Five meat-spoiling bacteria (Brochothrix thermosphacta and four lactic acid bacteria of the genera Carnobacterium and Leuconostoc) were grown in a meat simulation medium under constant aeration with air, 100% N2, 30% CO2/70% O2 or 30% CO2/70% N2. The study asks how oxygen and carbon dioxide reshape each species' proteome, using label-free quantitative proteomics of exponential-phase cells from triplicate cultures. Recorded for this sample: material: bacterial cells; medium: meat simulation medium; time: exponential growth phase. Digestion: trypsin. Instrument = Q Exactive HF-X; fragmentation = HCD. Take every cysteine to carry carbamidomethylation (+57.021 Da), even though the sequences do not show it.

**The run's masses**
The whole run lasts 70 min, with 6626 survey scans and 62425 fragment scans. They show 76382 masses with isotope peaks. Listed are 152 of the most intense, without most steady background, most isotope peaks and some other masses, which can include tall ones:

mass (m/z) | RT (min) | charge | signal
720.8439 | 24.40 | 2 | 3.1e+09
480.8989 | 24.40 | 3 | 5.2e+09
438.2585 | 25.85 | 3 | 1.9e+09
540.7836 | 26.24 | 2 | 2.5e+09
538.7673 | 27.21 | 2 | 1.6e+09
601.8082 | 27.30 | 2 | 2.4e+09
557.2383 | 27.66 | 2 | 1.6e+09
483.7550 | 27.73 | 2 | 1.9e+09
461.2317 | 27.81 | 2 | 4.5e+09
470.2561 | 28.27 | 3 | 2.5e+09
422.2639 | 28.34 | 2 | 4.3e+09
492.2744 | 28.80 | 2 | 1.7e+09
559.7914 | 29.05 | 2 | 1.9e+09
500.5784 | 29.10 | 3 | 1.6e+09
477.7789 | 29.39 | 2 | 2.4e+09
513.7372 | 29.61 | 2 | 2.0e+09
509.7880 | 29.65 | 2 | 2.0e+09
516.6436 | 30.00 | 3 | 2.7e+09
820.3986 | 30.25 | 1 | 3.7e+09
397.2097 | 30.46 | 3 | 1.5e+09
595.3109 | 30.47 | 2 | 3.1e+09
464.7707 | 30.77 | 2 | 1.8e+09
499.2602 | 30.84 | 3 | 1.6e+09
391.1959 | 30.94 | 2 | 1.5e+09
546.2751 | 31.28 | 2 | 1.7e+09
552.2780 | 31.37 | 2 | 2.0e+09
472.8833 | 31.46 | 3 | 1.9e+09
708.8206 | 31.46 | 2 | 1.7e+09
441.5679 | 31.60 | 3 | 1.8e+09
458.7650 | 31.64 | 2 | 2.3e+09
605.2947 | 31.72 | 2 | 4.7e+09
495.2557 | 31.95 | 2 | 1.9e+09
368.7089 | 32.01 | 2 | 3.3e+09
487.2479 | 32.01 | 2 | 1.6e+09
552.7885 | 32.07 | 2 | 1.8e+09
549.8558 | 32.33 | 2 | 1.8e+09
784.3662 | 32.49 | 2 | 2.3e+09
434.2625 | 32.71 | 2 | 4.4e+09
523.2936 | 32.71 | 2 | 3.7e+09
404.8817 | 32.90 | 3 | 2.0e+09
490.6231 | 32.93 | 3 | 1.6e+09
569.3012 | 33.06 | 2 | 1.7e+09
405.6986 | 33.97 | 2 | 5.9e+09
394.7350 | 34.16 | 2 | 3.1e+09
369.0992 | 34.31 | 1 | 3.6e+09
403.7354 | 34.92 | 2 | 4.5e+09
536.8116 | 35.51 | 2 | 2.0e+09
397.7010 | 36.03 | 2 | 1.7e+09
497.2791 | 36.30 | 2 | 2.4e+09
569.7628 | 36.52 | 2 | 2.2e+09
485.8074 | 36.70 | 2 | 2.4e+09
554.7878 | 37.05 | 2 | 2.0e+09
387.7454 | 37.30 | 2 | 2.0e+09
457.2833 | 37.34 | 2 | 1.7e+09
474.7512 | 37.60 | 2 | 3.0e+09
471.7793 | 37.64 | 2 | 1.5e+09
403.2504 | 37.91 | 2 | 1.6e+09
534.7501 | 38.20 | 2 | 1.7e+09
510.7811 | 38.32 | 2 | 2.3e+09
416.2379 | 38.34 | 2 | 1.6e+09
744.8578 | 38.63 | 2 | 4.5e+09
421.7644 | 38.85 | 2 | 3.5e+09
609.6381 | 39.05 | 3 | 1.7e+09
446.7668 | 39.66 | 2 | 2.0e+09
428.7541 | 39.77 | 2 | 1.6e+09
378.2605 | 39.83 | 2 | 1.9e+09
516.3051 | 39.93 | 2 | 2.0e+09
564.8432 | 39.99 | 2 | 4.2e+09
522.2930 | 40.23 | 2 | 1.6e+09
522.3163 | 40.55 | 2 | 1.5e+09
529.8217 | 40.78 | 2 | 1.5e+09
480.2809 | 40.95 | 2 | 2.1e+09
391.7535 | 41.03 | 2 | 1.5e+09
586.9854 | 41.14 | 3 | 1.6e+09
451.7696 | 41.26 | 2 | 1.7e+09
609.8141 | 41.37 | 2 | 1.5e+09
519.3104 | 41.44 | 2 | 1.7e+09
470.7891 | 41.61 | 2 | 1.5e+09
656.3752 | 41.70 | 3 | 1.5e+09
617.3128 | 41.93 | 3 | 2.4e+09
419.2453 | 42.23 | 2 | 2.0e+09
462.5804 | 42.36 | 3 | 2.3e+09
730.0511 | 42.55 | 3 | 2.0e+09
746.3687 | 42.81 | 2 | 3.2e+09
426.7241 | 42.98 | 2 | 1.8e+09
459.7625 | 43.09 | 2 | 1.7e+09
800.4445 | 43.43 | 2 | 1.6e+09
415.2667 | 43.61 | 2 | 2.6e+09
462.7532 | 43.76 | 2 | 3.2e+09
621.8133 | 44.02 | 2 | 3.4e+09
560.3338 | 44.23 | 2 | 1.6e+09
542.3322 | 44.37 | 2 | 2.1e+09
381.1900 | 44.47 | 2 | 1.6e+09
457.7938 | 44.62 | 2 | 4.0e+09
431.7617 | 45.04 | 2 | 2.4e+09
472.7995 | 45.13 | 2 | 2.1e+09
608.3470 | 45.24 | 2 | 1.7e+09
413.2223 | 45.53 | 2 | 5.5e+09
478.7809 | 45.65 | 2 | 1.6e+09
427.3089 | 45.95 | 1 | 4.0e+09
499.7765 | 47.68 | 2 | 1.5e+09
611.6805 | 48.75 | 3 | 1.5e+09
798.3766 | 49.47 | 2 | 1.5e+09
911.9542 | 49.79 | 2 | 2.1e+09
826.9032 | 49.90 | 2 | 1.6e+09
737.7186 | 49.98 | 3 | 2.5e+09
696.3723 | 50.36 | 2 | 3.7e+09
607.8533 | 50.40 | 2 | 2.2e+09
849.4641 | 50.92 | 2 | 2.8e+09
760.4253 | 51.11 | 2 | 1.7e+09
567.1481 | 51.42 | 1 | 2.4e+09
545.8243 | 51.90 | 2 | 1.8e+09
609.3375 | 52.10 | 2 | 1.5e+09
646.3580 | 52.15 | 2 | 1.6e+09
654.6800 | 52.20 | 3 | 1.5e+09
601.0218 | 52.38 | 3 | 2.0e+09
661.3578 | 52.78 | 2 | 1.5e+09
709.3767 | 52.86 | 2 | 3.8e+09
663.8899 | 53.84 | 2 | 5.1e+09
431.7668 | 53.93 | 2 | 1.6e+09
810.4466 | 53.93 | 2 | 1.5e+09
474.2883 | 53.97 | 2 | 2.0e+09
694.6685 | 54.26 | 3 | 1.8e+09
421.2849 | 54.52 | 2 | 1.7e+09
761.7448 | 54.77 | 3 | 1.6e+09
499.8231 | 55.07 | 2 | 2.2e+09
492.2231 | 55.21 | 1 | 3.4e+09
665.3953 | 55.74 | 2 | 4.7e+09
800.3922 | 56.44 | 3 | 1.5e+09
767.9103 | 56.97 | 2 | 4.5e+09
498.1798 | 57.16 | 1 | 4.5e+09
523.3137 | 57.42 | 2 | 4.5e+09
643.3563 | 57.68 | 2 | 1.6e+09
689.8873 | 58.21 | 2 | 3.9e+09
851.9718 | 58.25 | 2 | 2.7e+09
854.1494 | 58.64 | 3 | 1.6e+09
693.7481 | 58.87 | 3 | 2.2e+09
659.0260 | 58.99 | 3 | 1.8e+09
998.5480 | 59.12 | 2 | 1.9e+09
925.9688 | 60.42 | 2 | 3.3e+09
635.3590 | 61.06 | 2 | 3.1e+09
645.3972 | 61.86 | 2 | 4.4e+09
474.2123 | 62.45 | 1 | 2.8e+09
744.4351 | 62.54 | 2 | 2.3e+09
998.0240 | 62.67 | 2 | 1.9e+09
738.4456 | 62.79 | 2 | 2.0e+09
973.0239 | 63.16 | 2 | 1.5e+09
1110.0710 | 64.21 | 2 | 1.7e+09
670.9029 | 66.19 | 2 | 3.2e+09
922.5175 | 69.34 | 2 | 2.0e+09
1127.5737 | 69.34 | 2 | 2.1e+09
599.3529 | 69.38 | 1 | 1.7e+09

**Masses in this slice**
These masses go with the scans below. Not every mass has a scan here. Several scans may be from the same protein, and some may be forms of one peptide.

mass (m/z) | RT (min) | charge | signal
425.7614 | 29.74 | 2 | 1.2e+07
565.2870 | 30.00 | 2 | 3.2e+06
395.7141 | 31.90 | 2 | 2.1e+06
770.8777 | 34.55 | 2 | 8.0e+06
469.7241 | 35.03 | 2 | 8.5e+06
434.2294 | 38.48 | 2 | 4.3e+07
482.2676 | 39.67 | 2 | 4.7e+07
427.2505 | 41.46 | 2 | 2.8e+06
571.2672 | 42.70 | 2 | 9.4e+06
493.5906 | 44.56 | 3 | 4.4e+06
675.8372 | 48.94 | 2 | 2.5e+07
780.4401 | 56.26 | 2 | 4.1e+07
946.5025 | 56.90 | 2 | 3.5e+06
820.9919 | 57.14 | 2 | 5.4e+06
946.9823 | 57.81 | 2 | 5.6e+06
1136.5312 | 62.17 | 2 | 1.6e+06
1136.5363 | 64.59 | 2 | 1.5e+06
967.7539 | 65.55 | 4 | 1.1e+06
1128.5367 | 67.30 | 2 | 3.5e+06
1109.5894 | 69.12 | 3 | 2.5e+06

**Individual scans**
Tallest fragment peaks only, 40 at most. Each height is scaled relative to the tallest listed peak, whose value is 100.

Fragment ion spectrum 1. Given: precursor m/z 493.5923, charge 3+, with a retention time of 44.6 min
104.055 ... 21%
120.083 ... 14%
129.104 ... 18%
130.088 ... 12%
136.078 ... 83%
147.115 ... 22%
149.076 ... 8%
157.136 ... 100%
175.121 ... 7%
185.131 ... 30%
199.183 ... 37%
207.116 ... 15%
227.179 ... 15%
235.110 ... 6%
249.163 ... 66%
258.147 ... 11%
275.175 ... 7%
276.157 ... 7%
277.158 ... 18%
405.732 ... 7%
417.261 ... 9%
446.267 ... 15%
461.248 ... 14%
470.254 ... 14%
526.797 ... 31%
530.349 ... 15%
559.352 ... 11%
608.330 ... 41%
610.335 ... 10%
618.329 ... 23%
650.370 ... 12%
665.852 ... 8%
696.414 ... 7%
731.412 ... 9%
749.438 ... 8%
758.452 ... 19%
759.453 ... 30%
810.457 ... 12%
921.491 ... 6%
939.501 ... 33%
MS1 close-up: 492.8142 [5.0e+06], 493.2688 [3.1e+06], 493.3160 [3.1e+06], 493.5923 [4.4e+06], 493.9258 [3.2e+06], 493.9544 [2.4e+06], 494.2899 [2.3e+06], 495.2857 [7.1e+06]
Proposed sequence: MQANFDEIINRK - 90%
Source protein: cysteine-S-conjugate beta-lyase (RAK27_00025, A0AAW9JKG3)
Peak annotations: 104.055 imm. M, 120.083 imm. F, 130.088 y1-17, 147.115 y1, 417.261 y3, 530.349 y4, 610.335 y10(2+), 665.852 y11-17(2+)

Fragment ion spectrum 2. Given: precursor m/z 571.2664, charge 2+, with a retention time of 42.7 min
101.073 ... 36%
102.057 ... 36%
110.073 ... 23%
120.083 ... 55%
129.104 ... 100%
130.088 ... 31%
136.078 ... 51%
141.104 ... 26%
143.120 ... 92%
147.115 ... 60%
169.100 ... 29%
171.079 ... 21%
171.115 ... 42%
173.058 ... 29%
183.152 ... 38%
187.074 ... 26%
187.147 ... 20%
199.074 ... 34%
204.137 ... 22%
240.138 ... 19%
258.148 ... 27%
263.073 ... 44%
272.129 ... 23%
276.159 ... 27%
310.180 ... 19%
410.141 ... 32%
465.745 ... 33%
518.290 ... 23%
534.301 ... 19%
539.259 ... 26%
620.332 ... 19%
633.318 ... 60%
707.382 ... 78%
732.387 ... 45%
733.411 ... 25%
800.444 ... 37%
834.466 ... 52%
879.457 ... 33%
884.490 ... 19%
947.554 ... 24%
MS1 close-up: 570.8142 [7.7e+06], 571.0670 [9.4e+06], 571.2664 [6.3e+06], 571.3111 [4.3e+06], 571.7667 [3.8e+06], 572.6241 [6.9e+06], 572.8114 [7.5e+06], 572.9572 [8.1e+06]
Proposed sequence: M(ox)DFVDIEEK - 99%
Source protein: cysteine-S-conjugate beta-lyase (RAK27_00025, A0AAW9JKG3)
Peak annotations: 102.057 imm. E, 120.083 imm. F, 129.104 y1-18, 130.088 y1-17, 147.115 y1, 199.074 b2-64, 258.148 y2-18, 263.073 b2, 276.159 y2, 410.141 b3, 518.290 y4, 633.318 y5, 732.387 y6, 879.457 y7

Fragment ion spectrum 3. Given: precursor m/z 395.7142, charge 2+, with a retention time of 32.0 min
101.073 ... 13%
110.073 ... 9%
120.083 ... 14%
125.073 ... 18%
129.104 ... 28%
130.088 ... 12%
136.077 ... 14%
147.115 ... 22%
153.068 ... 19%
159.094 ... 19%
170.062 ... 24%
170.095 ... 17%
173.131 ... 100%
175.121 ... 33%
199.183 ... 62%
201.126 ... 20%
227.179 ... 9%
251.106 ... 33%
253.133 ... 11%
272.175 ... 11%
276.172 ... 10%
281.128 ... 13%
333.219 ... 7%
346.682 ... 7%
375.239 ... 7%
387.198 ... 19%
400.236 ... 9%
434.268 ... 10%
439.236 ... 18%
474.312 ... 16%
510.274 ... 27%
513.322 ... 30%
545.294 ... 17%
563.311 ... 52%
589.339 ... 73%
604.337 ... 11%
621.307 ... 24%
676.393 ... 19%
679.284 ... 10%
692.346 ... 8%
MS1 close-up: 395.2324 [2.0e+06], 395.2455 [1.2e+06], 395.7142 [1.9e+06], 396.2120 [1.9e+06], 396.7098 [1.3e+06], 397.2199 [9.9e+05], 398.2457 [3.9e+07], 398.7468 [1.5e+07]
Proposed sequence: unknown

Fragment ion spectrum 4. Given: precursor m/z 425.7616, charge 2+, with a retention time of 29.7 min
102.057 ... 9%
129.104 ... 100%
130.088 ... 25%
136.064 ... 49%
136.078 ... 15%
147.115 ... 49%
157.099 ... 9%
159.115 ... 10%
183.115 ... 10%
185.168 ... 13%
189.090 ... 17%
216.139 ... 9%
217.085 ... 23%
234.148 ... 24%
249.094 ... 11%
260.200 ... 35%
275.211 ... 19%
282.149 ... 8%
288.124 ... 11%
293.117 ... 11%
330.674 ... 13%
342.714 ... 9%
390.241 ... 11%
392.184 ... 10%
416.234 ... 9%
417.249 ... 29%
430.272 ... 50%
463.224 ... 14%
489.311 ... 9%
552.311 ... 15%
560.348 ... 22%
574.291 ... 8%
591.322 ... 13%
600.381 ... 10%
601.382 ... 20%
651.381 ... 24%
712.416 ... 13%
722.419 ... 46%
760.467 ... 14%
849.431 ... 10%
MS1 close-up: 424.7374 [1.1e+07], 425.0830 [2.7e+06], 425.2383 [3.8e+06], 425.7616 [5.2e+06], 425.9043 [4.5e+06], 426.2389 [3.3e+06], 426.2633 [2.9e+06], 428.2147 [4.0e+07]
Proposed sequence: KSIDFIK - 60% / something else - 40%
Source protein: NH(3)-dependent NAD(+) synthetase (nadE, A0AAW9K926), if the peptide is right
Peak annotations: 129.104 y1-18, 130.088 y1-17, 147.115 y1, 216.139 b2, 260.200 y2, 390.241 y3-17, 417.249 prec-17(2+), 463.224 SIDF internal, 574.291 b5-17, 591.322 b5, 722.419 y6

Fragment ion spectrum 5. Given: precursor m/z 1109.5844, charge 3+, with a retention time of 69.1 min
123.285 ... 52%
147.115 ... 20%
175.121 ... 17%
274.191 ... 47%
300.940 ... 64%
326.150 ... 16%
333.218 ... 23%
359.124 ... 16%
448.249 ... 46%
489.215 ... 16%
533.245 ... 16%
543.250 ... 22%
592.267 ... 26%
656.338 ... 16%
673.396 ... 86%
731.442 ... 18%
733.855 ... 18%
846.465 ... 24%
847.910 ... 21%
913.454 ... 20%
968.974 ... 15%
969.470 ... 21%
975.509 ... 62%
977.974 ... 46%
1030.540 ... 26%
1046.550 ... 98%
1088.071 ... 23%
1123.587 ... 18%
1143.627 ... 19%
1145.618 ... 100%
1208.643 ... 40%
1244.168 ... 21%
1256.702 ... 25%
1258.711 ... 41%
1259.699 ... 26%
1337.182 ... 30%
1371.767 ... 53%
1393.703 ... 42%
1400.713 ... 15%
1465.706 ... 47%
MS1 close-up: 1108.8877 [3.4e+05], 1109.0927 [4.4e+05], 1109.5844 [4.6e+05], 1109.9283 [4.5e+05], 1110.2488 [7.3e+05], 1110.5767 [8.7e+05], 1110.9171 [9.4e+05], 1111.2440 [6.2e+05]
Proposed sequence: unidentified

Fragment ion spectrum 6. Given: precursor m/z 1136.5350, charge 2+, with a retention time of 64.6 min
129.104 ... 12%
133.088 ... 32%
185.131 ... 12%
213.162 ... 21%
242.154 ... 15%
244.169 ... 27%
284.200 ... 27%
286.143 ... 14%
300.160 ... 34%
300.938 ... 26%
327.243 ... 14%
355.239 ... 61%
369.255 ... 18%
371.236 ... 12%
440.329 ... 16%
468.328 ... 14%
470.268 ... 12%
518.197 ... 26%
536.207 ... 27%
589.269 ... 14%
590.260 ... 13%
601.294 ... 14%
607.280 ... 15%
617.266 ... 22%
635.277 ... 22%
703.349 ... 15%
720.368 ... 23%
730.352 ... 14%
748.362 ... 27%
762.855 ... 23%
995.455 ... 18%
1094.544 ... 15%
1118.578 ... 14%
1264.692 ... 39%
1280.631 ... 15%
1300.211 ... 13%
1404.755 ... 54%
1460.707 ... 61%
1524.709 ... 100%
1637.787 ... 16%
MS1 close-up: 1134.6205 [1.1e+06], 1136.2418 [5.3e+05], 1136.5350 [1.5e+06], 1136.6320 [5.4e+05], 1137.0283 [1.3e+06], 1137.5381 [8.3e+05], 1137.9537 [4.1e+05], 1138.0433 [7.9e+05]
Proposed sequence: FGSEDVLPM(ox)WVADMDFATPK - 90%
Source protein: cysteine-S-conjugate beta-lyase (RAK27_00025, A0AAW9JKG3)
Peak annotations: 129.104 y1-18, 244.169 y2, 286.143 VAD internal, 518.197 b5-18, 536.207 b5, 607.280 a6, 617.266 b6-18, 635.277 b6, 720.368 a7, 730.352 b7-18, 748.362 b7, 762.855 y13(2+), 995.455 y9, 1094.544 y10, 1460.707 y13-64, 1524.709 y13, 1637.787 y14

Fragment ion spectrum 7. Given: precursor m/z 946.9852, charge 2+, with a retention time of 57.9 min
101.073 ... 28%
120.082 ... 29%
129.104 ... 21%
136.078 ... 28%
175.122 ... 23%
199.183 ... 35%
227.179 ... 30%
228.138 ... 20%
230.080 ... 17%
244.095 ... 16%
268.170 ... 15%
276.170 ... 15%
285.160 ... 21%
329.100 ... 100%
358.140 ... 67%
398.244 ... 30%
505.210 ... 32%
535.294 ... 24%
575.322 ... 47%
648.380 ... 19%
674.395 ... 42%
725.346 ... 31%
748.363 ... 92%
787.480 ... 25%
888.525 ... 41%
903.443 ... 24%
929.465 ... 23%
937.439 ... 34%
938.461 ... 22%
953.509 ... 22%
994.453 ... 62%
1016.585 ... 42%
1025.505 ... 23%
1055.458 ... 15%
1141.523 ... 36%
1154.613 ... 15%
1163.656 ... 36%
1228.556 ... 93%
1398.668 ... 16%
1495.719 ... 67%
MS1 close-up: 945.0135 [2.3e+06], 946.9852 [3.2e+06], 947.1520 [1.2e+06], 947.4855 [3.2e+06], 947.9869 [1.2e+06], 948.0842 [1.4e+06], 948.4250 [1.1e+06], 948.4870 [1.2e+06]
Proposed sequence: LGLNPGISFGPN(deam)GSQFMR - 85% / something else - 15%
Source protein: cysteine-S-conjugate beta-lyase (RAK27_00025, A0AAW9JKG3)
Peak annotations: 101.073 imm. Q, 120.082 imm. F, 175.122 y1, 268.170 PGI internal, 285.160 GLN internal, 398.244 b4, 535.294 b6-17, 648.380 b7-17, 725.346 y6, 748.363 y14(2+), 937.439 y8, 938.461 prec-17(2+), 994.453 y9, 1141.523 y10, 1228.556 y11, 1398.668 y13, 1495.719 y14

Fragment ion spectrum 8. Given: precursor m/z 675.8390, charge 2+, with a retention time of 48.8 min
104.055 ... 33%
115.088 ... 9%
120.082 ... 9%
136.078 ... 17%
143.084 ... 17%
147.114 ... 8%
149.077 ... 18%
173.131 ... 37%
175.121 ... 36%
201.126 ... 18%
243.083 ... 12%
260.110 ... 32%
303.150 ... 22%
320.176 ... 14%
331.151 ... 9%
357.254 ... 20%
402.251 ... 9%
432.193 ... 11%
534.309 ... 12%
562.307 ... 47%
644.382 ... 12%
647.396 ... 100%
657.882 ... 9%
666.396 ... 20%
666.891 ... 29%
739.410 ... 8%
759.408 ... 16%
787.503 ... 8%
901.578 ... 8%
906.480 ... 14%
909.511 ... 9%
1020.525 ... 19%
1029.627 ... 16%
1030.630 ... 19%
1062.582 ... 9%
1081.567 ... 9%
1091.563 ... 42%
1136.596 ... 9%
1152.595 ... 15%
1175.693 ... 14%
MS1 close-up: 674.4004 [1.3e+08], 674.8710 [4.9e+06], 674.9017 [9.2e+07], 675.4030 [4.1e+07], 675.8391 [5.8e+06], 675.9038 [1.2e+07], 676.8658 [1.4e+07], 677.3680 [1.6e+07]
Proposed sequence: MQANFDEIINR - 99%
Source protein: cysteine-S-conjugate beta-lyase (RAK27_00025, A0AAW9JKG3)
Peak annotations: 104.055 imm. M, 120.082 imm. F, 175.121 y1, 243.083 b2-17, 260.110 b2, 303.150 a3, 331.151 b3, 402.251 y3, 644.382 y5, 759.408 y6, 906.480 y7, 1020.525 y8, 1091.563 y9

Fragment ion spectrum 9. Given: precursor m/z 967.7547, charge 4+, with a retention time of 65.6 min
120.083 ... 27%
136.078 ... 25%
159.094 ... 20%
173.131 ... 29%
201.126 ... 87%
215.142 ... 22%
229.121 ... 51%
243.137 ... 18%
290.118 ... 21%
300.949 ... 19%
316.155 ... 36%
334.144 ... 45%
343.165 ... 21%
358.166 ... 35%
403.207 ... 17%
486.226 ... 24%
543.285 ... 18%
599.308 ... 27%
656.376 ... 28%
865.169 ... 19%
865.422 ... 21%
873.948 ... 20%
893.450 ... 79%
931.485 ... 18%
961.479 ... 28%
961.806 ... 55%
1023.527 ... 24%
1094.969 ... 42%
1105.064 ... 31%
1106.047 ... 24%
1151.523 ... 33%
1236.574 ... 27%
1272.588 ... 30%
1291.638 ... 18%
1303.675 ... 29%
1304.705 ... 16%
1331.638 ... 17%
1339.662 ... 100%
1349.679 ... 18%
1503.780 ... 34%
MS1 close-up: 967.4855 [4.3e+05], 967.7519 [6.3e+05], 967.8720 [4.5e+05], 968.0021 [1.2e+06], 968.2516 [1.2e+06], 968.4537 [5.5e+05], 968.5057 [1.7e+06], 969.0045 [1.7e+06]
Proposed sequence: SLDVQILGYSIPSDGLYDAIIDWQSNHHQLNLNK via the M+1 peak - 60% / something else - 40%
Source protein: cysteine-S-conjugate beta-lyase (RAK27_00025, A0AAW9JKG3), if the peptide is right
Peak annotations: 136.078 imm. Y, 159.094 imm. W, 173.131 a2, 201.126 b2, 316.155 b3, 343.165 DVQ internal, 543.285 b5, 656.376 b6, 873.948 y14(2+), 893.450 y23(3+), 1023.527 y17(2+), 1105.064 y18(2+), 1339.662 y23(2+)

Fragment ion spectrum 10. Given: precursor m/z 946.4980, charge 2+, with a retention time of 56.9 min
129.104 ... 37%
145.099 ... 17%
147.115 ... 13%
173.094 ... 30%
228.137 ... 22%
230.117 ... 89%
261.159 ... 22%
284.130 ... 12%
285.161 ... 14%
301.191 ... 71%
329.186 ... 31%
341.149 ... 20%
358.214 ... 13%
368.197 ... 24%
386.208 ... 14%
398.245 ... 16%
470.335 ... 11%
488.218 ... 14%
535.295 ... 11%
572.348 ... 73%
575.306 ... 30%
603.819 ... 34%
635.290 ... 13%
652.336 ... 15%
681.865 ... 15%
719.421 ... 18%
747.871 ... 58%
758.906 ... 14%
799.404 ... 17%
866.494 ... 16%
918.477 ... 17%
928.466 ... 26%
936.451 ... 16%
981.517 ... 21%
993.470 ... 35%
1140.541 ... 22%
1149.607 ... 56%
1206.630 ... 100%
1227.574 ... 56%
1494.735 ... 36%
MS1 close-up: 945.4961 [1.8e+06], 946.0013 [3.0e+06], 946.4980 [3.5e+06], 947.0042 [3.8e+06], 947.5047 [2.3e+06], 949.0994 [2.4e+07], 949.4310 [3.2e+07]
Against scan 7, the neutral mass is about 0.97 Da lighter. The peaks in common include scan 7's b4. Moved by the same mass: scan 7's y8 to 936.451, y9 to 993.470, y10 to 1140.541, y11 to 1227.574, y14 to 1494.735.
Proposed sequence: LGLNPGISFGPNGSQFMR - 90%
Source protein: cysteine-S-conjugate beta-lyase (RAK27_00025, A0AAW9JKG3)
Peak annotations: 285.161 GLN internal, 398.245 b4, 535.295 b6-17, 747.871 y14(2+), 936.451 y8, 993.470 y9, 1140.541 y10, 1227.574 y11, 1494.735 y14

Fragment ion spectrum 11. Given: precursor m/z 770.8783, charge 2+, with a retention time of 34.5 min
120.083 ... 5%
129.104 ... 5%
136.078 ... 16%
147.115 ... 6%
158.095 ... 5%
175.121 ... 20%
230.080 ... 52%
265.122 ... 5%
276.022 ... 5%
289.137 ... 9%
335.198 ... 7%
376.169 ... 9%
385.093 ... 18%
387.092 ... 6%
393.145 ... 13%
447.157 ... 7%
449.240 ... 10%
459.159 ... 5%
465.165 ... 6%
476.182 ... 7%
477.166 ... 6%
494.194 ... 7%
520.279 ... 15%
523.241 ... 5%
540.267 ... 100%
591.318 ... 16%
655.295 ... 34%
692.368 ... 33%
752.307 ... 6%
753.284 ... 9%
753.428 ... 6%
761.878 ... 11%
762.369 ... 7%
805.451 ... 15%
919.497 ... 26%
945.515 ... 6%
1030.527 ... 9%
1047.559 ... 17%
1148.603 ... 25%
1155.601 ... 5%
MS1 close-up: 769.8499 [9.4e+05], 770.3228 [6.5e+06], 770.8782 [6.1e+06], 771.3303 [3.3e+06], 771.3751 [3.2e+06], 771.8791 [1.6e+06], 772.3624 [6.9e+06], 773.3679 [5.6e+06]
Proposed sequence: DNYTQNLTAANSTK - 99%
Source protein: MurR/RpiR family transcriptional regulator (RAK27_00210, A0AAW9JZW6)
Peak annotations: 129.104 y1-18, 136.078 imm. Y, 147.115 y1, 230.080 b2, 265.122 YT internal, 335.198 y3, 393.145 b3, 449.240 y4, 476.182 b4-18, 477.166 b4-17, 494.194 b4, 520.279 y5, 591.318 y6, 692.368 y7, 761.878 prec-18(2+), 762.369 prec-17(2+), 805.451 y8, 919.497 y9, 1030.527 y10-17, 1047.559 y10, 1148.603 y11

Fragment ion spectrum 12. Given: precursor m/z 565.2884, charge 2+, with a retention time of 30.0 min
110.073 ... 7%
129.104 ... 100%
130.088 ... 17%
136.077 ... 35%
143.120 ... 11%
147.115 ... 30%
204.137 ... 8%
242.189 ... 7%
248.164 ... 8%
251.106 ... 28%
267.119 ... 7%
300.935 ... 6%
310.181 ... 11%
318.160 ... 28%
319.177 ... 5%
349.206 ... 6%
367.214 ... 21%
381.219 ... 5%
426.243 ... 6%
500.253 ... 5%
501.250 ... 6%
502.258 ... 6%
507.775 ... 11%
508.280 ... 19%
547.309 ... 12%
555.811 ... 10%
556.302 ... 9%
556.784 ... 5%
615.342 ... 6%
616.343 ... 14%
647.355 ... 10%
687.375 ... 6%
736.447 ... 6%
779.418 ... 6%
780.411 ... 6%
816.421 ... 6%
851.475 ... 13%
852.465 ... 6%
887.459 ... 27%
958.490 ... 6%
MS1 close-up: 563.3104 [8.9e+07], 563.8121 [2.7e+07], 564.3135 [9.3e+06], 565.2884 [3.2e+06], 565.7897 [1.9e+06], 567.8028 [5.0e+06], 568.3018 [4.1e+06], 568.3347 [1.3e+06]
Proposed sequence: DYDKNIAYK - 99%
Source protein: MurR/RpiR family transcriptional regulator (RAK27_00210, A0AAW9JZW6)
Peak annotations: 129.104 y1-18, 130.088 y1-17, 136.077 imm. Y, 147.115 y1, 251.106 a2, 310.181 y2, 381.219 y3, 426.243 y7(2+), 507.775 y8(2+), 736.447 y6, 851.475 y7

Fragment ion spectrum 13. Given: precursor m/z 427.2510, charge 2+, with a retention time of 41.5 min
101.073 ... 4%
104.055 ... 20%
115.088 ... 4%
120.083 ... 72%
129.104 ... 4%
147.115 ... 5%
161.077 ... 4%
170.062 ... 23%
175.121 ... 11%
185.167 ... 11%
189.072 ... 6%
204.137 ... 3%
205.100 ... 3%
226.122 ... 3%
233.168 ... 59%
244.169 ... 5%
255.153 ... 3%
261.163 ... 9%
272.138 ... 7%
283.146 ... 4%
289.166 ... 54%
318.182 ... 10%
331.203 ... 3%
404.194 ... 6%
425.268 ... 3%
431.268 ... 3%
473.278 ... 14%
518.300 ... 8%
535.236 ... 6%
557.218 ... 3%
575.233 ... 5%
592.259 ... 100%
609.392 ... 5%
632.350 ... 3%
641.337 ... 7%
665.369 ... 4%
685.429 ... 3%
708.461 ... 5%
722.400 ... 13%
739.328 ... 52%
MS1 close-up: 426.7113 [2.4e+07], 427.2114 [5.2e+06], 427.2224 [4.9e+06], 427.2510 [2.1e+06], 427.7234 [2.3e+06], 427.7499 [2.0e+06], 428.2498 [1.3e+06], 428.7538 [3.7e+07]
Proposed sequence: VIYFSPK - 50% / something else - 50%
Source protein: MurR/RpiR family transcriptional regulator (RAK27_00210, A0AAW9JZW6), if the peptide is right
Peak annotations: 120.083 imm. F, 147.115 y1, 185.167 a2, 244.169 y2, 331.203 y3, 641.337 y5

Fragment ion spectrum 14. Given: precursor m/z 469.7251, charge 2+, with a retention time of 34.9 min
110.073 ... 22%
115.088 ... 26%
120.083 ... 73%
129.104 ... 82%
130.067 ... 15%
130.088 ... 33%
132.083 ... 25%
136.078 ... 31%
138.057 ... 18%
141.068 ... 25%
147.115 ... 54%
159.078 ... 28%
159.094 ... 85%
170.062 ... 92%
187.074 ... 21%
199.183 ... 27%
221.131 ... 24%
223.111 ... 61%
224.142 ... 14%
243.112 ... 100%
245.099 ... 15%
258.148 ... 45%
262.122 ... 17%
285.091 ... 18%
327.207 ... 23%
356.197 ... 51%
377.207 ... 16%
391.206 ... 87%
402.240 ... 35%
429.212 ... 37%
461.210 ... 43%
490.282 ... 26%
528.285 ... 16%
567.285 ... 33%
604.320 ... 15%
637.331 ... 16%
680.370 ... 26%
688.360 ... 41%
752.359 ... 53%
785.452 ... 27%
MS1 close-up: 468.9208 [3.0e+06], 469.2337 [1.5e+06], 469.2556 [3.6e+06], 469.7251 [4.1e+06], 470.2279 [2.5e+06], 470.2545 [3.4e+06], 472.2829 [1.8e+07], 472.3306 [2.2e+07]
Proposed sequence: WDM(ox)LTEK - 99%
Source protein: cysteine-S-conjugate beta-lyase (RAK27_00025, A0AAW9JKG3)
Peak annotations: 129.104 y1-18, 130.088 y1-17, 147.115 y1, 159.094 imm. W, 258.148 y2-18, 377.207 y3, 461.210 prec-17(2+), 637.331 y5, 688.360 y6-64, 752.359 y6

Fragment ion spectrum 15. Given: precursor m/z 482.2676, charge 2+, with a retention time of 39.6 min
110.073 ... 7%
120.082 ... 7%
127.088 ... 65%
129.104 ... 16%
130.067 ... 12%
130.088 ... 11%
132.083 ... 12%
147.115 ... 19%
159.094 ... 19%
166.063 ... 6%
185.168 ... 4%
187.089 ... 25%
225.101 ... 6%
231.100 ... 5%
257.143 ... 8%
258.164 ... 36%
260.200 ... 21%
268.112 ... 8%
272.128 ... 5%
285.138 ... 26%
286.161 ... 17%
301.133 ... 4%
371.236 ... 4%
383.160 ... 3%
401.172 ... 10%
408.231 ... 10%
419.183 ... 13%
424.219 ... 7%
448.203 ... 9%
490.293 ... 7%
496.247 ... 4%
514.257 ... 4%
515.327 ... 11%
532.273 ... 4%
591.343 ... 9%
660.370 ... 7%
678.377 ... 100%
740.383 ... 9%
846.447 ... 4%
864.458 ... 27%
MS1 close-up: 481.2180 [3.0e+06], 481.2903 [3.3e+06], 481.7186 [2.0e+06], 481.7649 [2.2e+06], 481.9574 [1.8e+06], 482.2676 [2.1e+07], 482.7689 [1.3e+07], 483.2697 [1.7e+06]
Proposed sequence: VWSTTELK - 99%
Source protein: cysteine-S-conjugate beta-lyase (RAK27_00025, A0AAW9JKG3)
Peak annotations: 129.104 y1-18, 130.088 y1-17, 147.115 y1, 159.094 imm. W, 231.100 TE internal, 258.164 a2, 260.200 y2, 286.161 b2, 371.236 y3-18, 419.183 STTE internal, 424.219 y7-17(2+), 490.293 y4, 591.343 y5, 660.370 y6-18, 678.377 y6, 846.447 y7-18, 864.458 y7

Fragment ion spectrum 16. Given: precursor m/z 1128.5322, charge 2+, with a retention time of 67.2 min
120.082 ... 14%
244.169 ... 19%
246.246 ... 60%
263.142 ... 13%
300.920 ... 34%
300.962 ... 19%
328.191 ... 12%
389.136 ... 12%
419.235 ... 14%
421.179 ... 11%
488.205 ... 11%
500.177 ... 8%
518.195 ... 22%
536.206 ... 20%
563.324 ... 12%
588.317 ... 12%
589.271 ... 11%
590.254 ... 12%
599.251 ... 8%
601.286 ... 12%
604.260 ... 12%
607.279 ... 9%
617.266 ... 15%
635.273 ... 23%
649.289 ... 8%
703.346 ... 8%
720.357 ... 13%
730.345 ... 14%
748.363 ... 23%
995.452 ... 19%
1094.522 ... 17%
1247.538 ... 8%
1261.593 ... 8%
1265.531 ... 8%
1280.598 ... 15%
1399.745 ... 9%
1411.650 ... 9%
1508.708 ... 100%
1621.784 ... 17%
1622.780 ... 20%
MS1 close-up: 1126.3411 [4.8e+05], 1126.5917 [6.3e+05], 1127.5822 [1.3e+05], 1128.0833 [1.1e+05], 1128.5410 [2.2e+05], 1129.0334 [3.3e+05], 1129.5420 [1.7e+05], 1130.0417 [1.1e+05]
Compared with scan 6, the neutral mass is about 16.01 Da lighter. Shared peaks include that scan's b5, b6, b7, y2, y9 and y10. Moved by the same mass: that scan's y13 to 1508.708, y14 to 1621.784.
Proposed sequence: FGSEDVLPMWVADMDFATPK - 99%
Source protein: cysteine-S-conjugate beta-lyase (RAK27_00025, A0AAW9JKG3)
Peak annotations: 120.082 imm. F, 244.169 y2, 328.191 y3-17, 389.136 GSED internal, 421.179 b4, 518.195 b5-18, 536.206 b5, 563.324 y5, 607.279 a6, 617.266 b6-18, 635.273 b6, 730.345 b7-18, 748.363 b7, 995.452 y9, 1094.522 y10, 1261.593 b11, 1280.598 y11, 1411.650 y12, 1508.708 y13, 1621.784 y14, 1622.780 y14 M+1

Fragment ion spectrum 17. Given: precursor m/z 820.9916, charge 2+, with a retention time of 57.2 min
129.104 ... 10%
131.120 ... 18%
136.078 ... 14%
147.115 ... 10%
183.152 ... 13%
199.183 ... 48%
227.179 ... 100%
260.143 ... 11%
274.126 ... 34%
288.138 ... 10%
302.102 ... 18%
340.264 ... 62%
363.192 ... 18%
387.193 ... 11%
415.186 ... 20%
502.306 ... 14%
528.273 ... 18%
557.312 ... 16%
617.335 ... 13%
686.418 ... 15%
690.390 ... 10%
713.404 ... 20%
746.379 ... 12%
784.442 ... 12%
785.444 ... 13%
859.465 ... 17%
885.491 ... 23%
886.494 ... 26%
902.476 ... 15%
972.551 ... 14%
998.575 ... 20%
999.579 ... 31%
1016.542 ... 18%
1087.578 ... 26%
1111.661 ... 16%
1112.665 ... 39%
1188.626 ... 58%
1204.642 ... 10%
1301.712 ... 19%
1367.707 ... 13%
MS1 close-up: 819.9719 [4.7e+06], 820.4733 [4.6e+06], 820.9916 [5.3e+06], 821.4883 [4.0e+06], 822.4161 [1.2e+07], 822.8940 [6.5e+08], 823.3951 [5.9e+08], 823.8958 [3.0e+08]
Proposed sequence: ILLITAENSPLLSEK - 99%
Source protein: MurR/RpiR family transcriptional regulator (RAK27_00210, A0AAW9JZW6)
Peak annotations: 129.104 y1-18, 147.115 y1, 199.183 a2, 227.179 b2, 340.264 b3, 363.192 y3, 686.418 y6, 1016.542 y9, 1087.578 y10, 1188.626 y11, 1301.712 y12

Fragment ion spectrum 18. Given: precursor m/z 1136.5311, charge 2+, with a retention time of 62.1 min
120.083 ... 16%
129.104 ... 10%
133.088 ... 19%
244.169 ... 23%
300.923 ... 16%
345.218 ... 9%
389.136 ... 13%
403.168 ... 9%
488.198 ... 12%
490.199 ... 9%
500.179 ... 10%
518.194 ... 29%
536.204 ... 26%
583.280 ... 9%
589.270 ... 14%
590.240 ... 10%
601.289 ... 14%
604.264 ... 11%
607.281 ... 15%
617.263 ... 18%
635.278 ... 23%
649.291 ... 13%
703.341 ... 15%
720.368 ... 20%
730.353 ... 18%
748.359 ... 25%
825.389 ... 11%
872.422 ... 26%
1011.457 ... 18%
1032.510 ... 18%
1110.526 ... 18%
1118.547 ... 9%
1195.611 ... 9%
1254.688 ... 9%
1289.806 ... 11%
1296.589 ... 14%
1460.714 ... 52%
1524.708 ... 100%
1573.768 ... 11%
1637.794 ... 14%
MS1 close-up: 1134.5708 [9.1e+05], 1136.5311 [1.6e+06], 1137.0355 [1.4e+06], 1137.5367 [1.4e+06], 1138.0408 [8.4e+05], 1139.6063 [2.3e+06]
The same precursor as scan 6, but 2 min earlier. A modification may sit on another residue here, which would move the fragments between the two sites. Recurring here: scan 6's b5, b6, b7, y2, y13 and y14.
Proposed sequence: FGSEDVLPMWVADM(ox)DFATPK - 90%
Source protein: cysteine-S-conjugate beta-lyase (RAK27_00025, A0AAW9JKG3)
Peak annotations: 120.083 imm. F, 129.104 y1-18, 244.169 y2, 345.218 y3, 389.136 GSED internal, 403.168 b4-18, 518.194 b5-18, 536.204 b5, 607.281 a6, 617.263 b6-18, 635.278 b6, 720.368 a7, 730.353 b7-18, 748.359 b7, 825.389 y7, 1011.457 y9, 1110.526 y10, 1460.714 y13-64, 1524.708 y13, 1637.794 y14

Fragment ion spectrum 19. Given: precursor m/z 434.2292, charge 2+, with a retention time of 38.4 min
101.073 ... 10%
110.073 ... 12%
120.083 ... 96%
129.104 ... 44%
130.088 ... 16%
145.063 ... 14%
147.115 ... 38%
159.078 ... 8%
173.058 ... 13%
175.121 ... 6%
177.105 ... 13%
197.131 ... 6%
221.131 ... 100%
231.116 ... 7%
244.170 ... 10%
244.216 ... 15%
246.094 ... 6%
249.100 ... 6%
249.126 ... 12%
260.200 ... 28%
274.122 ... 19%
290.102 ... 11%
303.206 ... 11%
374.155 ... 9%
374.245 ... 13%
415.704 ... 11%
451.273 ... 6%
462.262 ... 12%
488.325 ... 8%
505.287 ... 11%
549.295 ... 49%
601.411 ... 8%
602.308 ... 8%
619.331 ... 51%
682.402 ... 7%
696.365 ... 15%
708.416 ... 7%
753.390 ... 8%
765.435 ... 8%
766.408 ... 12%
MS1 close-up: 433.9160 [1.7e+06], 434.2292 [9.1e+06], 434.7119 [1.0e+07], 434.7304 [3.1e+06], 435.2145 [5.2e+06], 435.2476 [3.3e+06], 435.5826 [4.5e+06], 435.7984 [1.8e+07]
Proposed sequence: TFNMAGVK - 99%
Source protein: cysteine-S-conjugate beta-lyase (RAK27_00025, A0AAW9JKG3)
Peak annotations: 120.083 imm. F, 129.104 y1-18, 130.088 y1-17, 147.115 y1, 221.131 a2, 231.116 b2-18, 246.094 NM internal, 249.126 b2, 303.206 y3, 374.155 NMAG internal, 374.245 y4, 505.287 y5, 602.308 y6-17, 619.331 y6, 766.408 y7

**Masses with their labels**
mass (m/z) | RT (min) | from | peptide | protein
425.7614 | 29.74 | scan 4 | KSIDFIK (uncertain) | nadE, if the peptide is right
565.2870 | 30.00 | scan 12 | DYDKNIAYK | MurR/RpiR family transcriptional regulator (A0AAW9JZW6)
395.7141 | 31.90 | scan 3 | unassigned | -
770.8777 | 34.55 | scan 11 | DNYTQNLTAANSTK | MurR/RpiR family transcriptional regulator (A0AAW9JZW6)
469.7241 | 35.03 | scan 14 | WDM(ox)LTEK | cysteine-S-conjugate beta-lyase (A0AAW9JKG3)
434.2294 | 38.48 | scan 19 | TFNMAGVK | cysteine-S-conjugate beta-lyase (A0AAW9JKG3)
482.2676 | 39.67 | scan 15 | VWSTTELK | cysteine-S-conjugate beta-lyase (A0AAW9JKG3)
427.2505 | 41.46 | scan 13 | VIYFSPK (only a guess) | MurR/RpiR family transcriptional regulator (A0AAW9JZW6), if the peptide is right
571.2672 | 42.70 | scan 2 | M(ox)DFVDIEEK | cysteine-S-conjugate beta-lyase (A0AAW9JKG3)
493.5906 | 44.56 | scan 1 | MQANFDEIINRK | cysteine-S-conjugate beta-lyase (A0AAW9JKG3)
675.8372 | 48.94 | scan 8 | MQANFDEIINR | cysteine-S-conjugate beta-lyase (A0AAW9JKG3)
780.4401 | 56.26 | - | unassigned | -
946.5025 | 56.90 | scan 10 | LGLNPGISFGPNGSQFMR | cysteine-S-conjugate beta-lyase (A0AAW9JKG3)
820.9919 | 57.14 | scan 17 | ILLITAENSPLLSEK | MurR/RpiR family transcriptional regulator (A0AAW9JZW6)
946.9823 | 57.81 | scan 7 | LGLNPGISFGPN(deam)GSQFMR | cysteine-S-conjugate beta-lyase (A0AAW9JKG3)
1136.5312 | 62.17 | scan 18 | FGSEDVLPMWVADM(ox)DFATPK | cysteine-S-conjugate beta-lyase (A0AAW9JKG3)
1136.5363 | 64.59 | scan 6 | FGSEDVLPM(ox)WVADMDFATPK | cysteine-S-conjugate beta-lyase (A0AAW9JKG3)
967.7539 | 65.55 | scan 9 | SLDVQILGYSIPSDGLYDAIIDWQSNHHQLNLNK via the M+1 peak (uncertain) | cysteine-S-conjugate beta-lyase (A0AAW9JKG3), if the peptide is right
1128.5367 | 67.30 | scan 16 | FGSEDVLPMWVADMDFATPK | cysteine-S-conjugate beta-lyase (A0AAW9JKG3)
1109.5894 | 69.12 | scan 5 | unassigned | -

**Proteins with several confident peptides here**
- Scans 1, 2, 6, 7, 8, 10, 14, 15, 16, 18 and 19: 8 peptides of cysteine-S-conjugate beta-lyase (RAK27_00025, A0AAW9JKG3). These scans cover residues 1-12, 19-45, 149-157, 178-185, 237-244 and 350-367 of its 390 residues. Scan 9 may belong here too.
- Scans 11, 12 and 17: 3 peptides of MurR/RpiR family transcriptional regulator (RAK27_00210, A0AAW9JZW6). These scans cover residues 165-178, 208-222 and 263-271 of its 283 residues. Scan 13 may belong here too.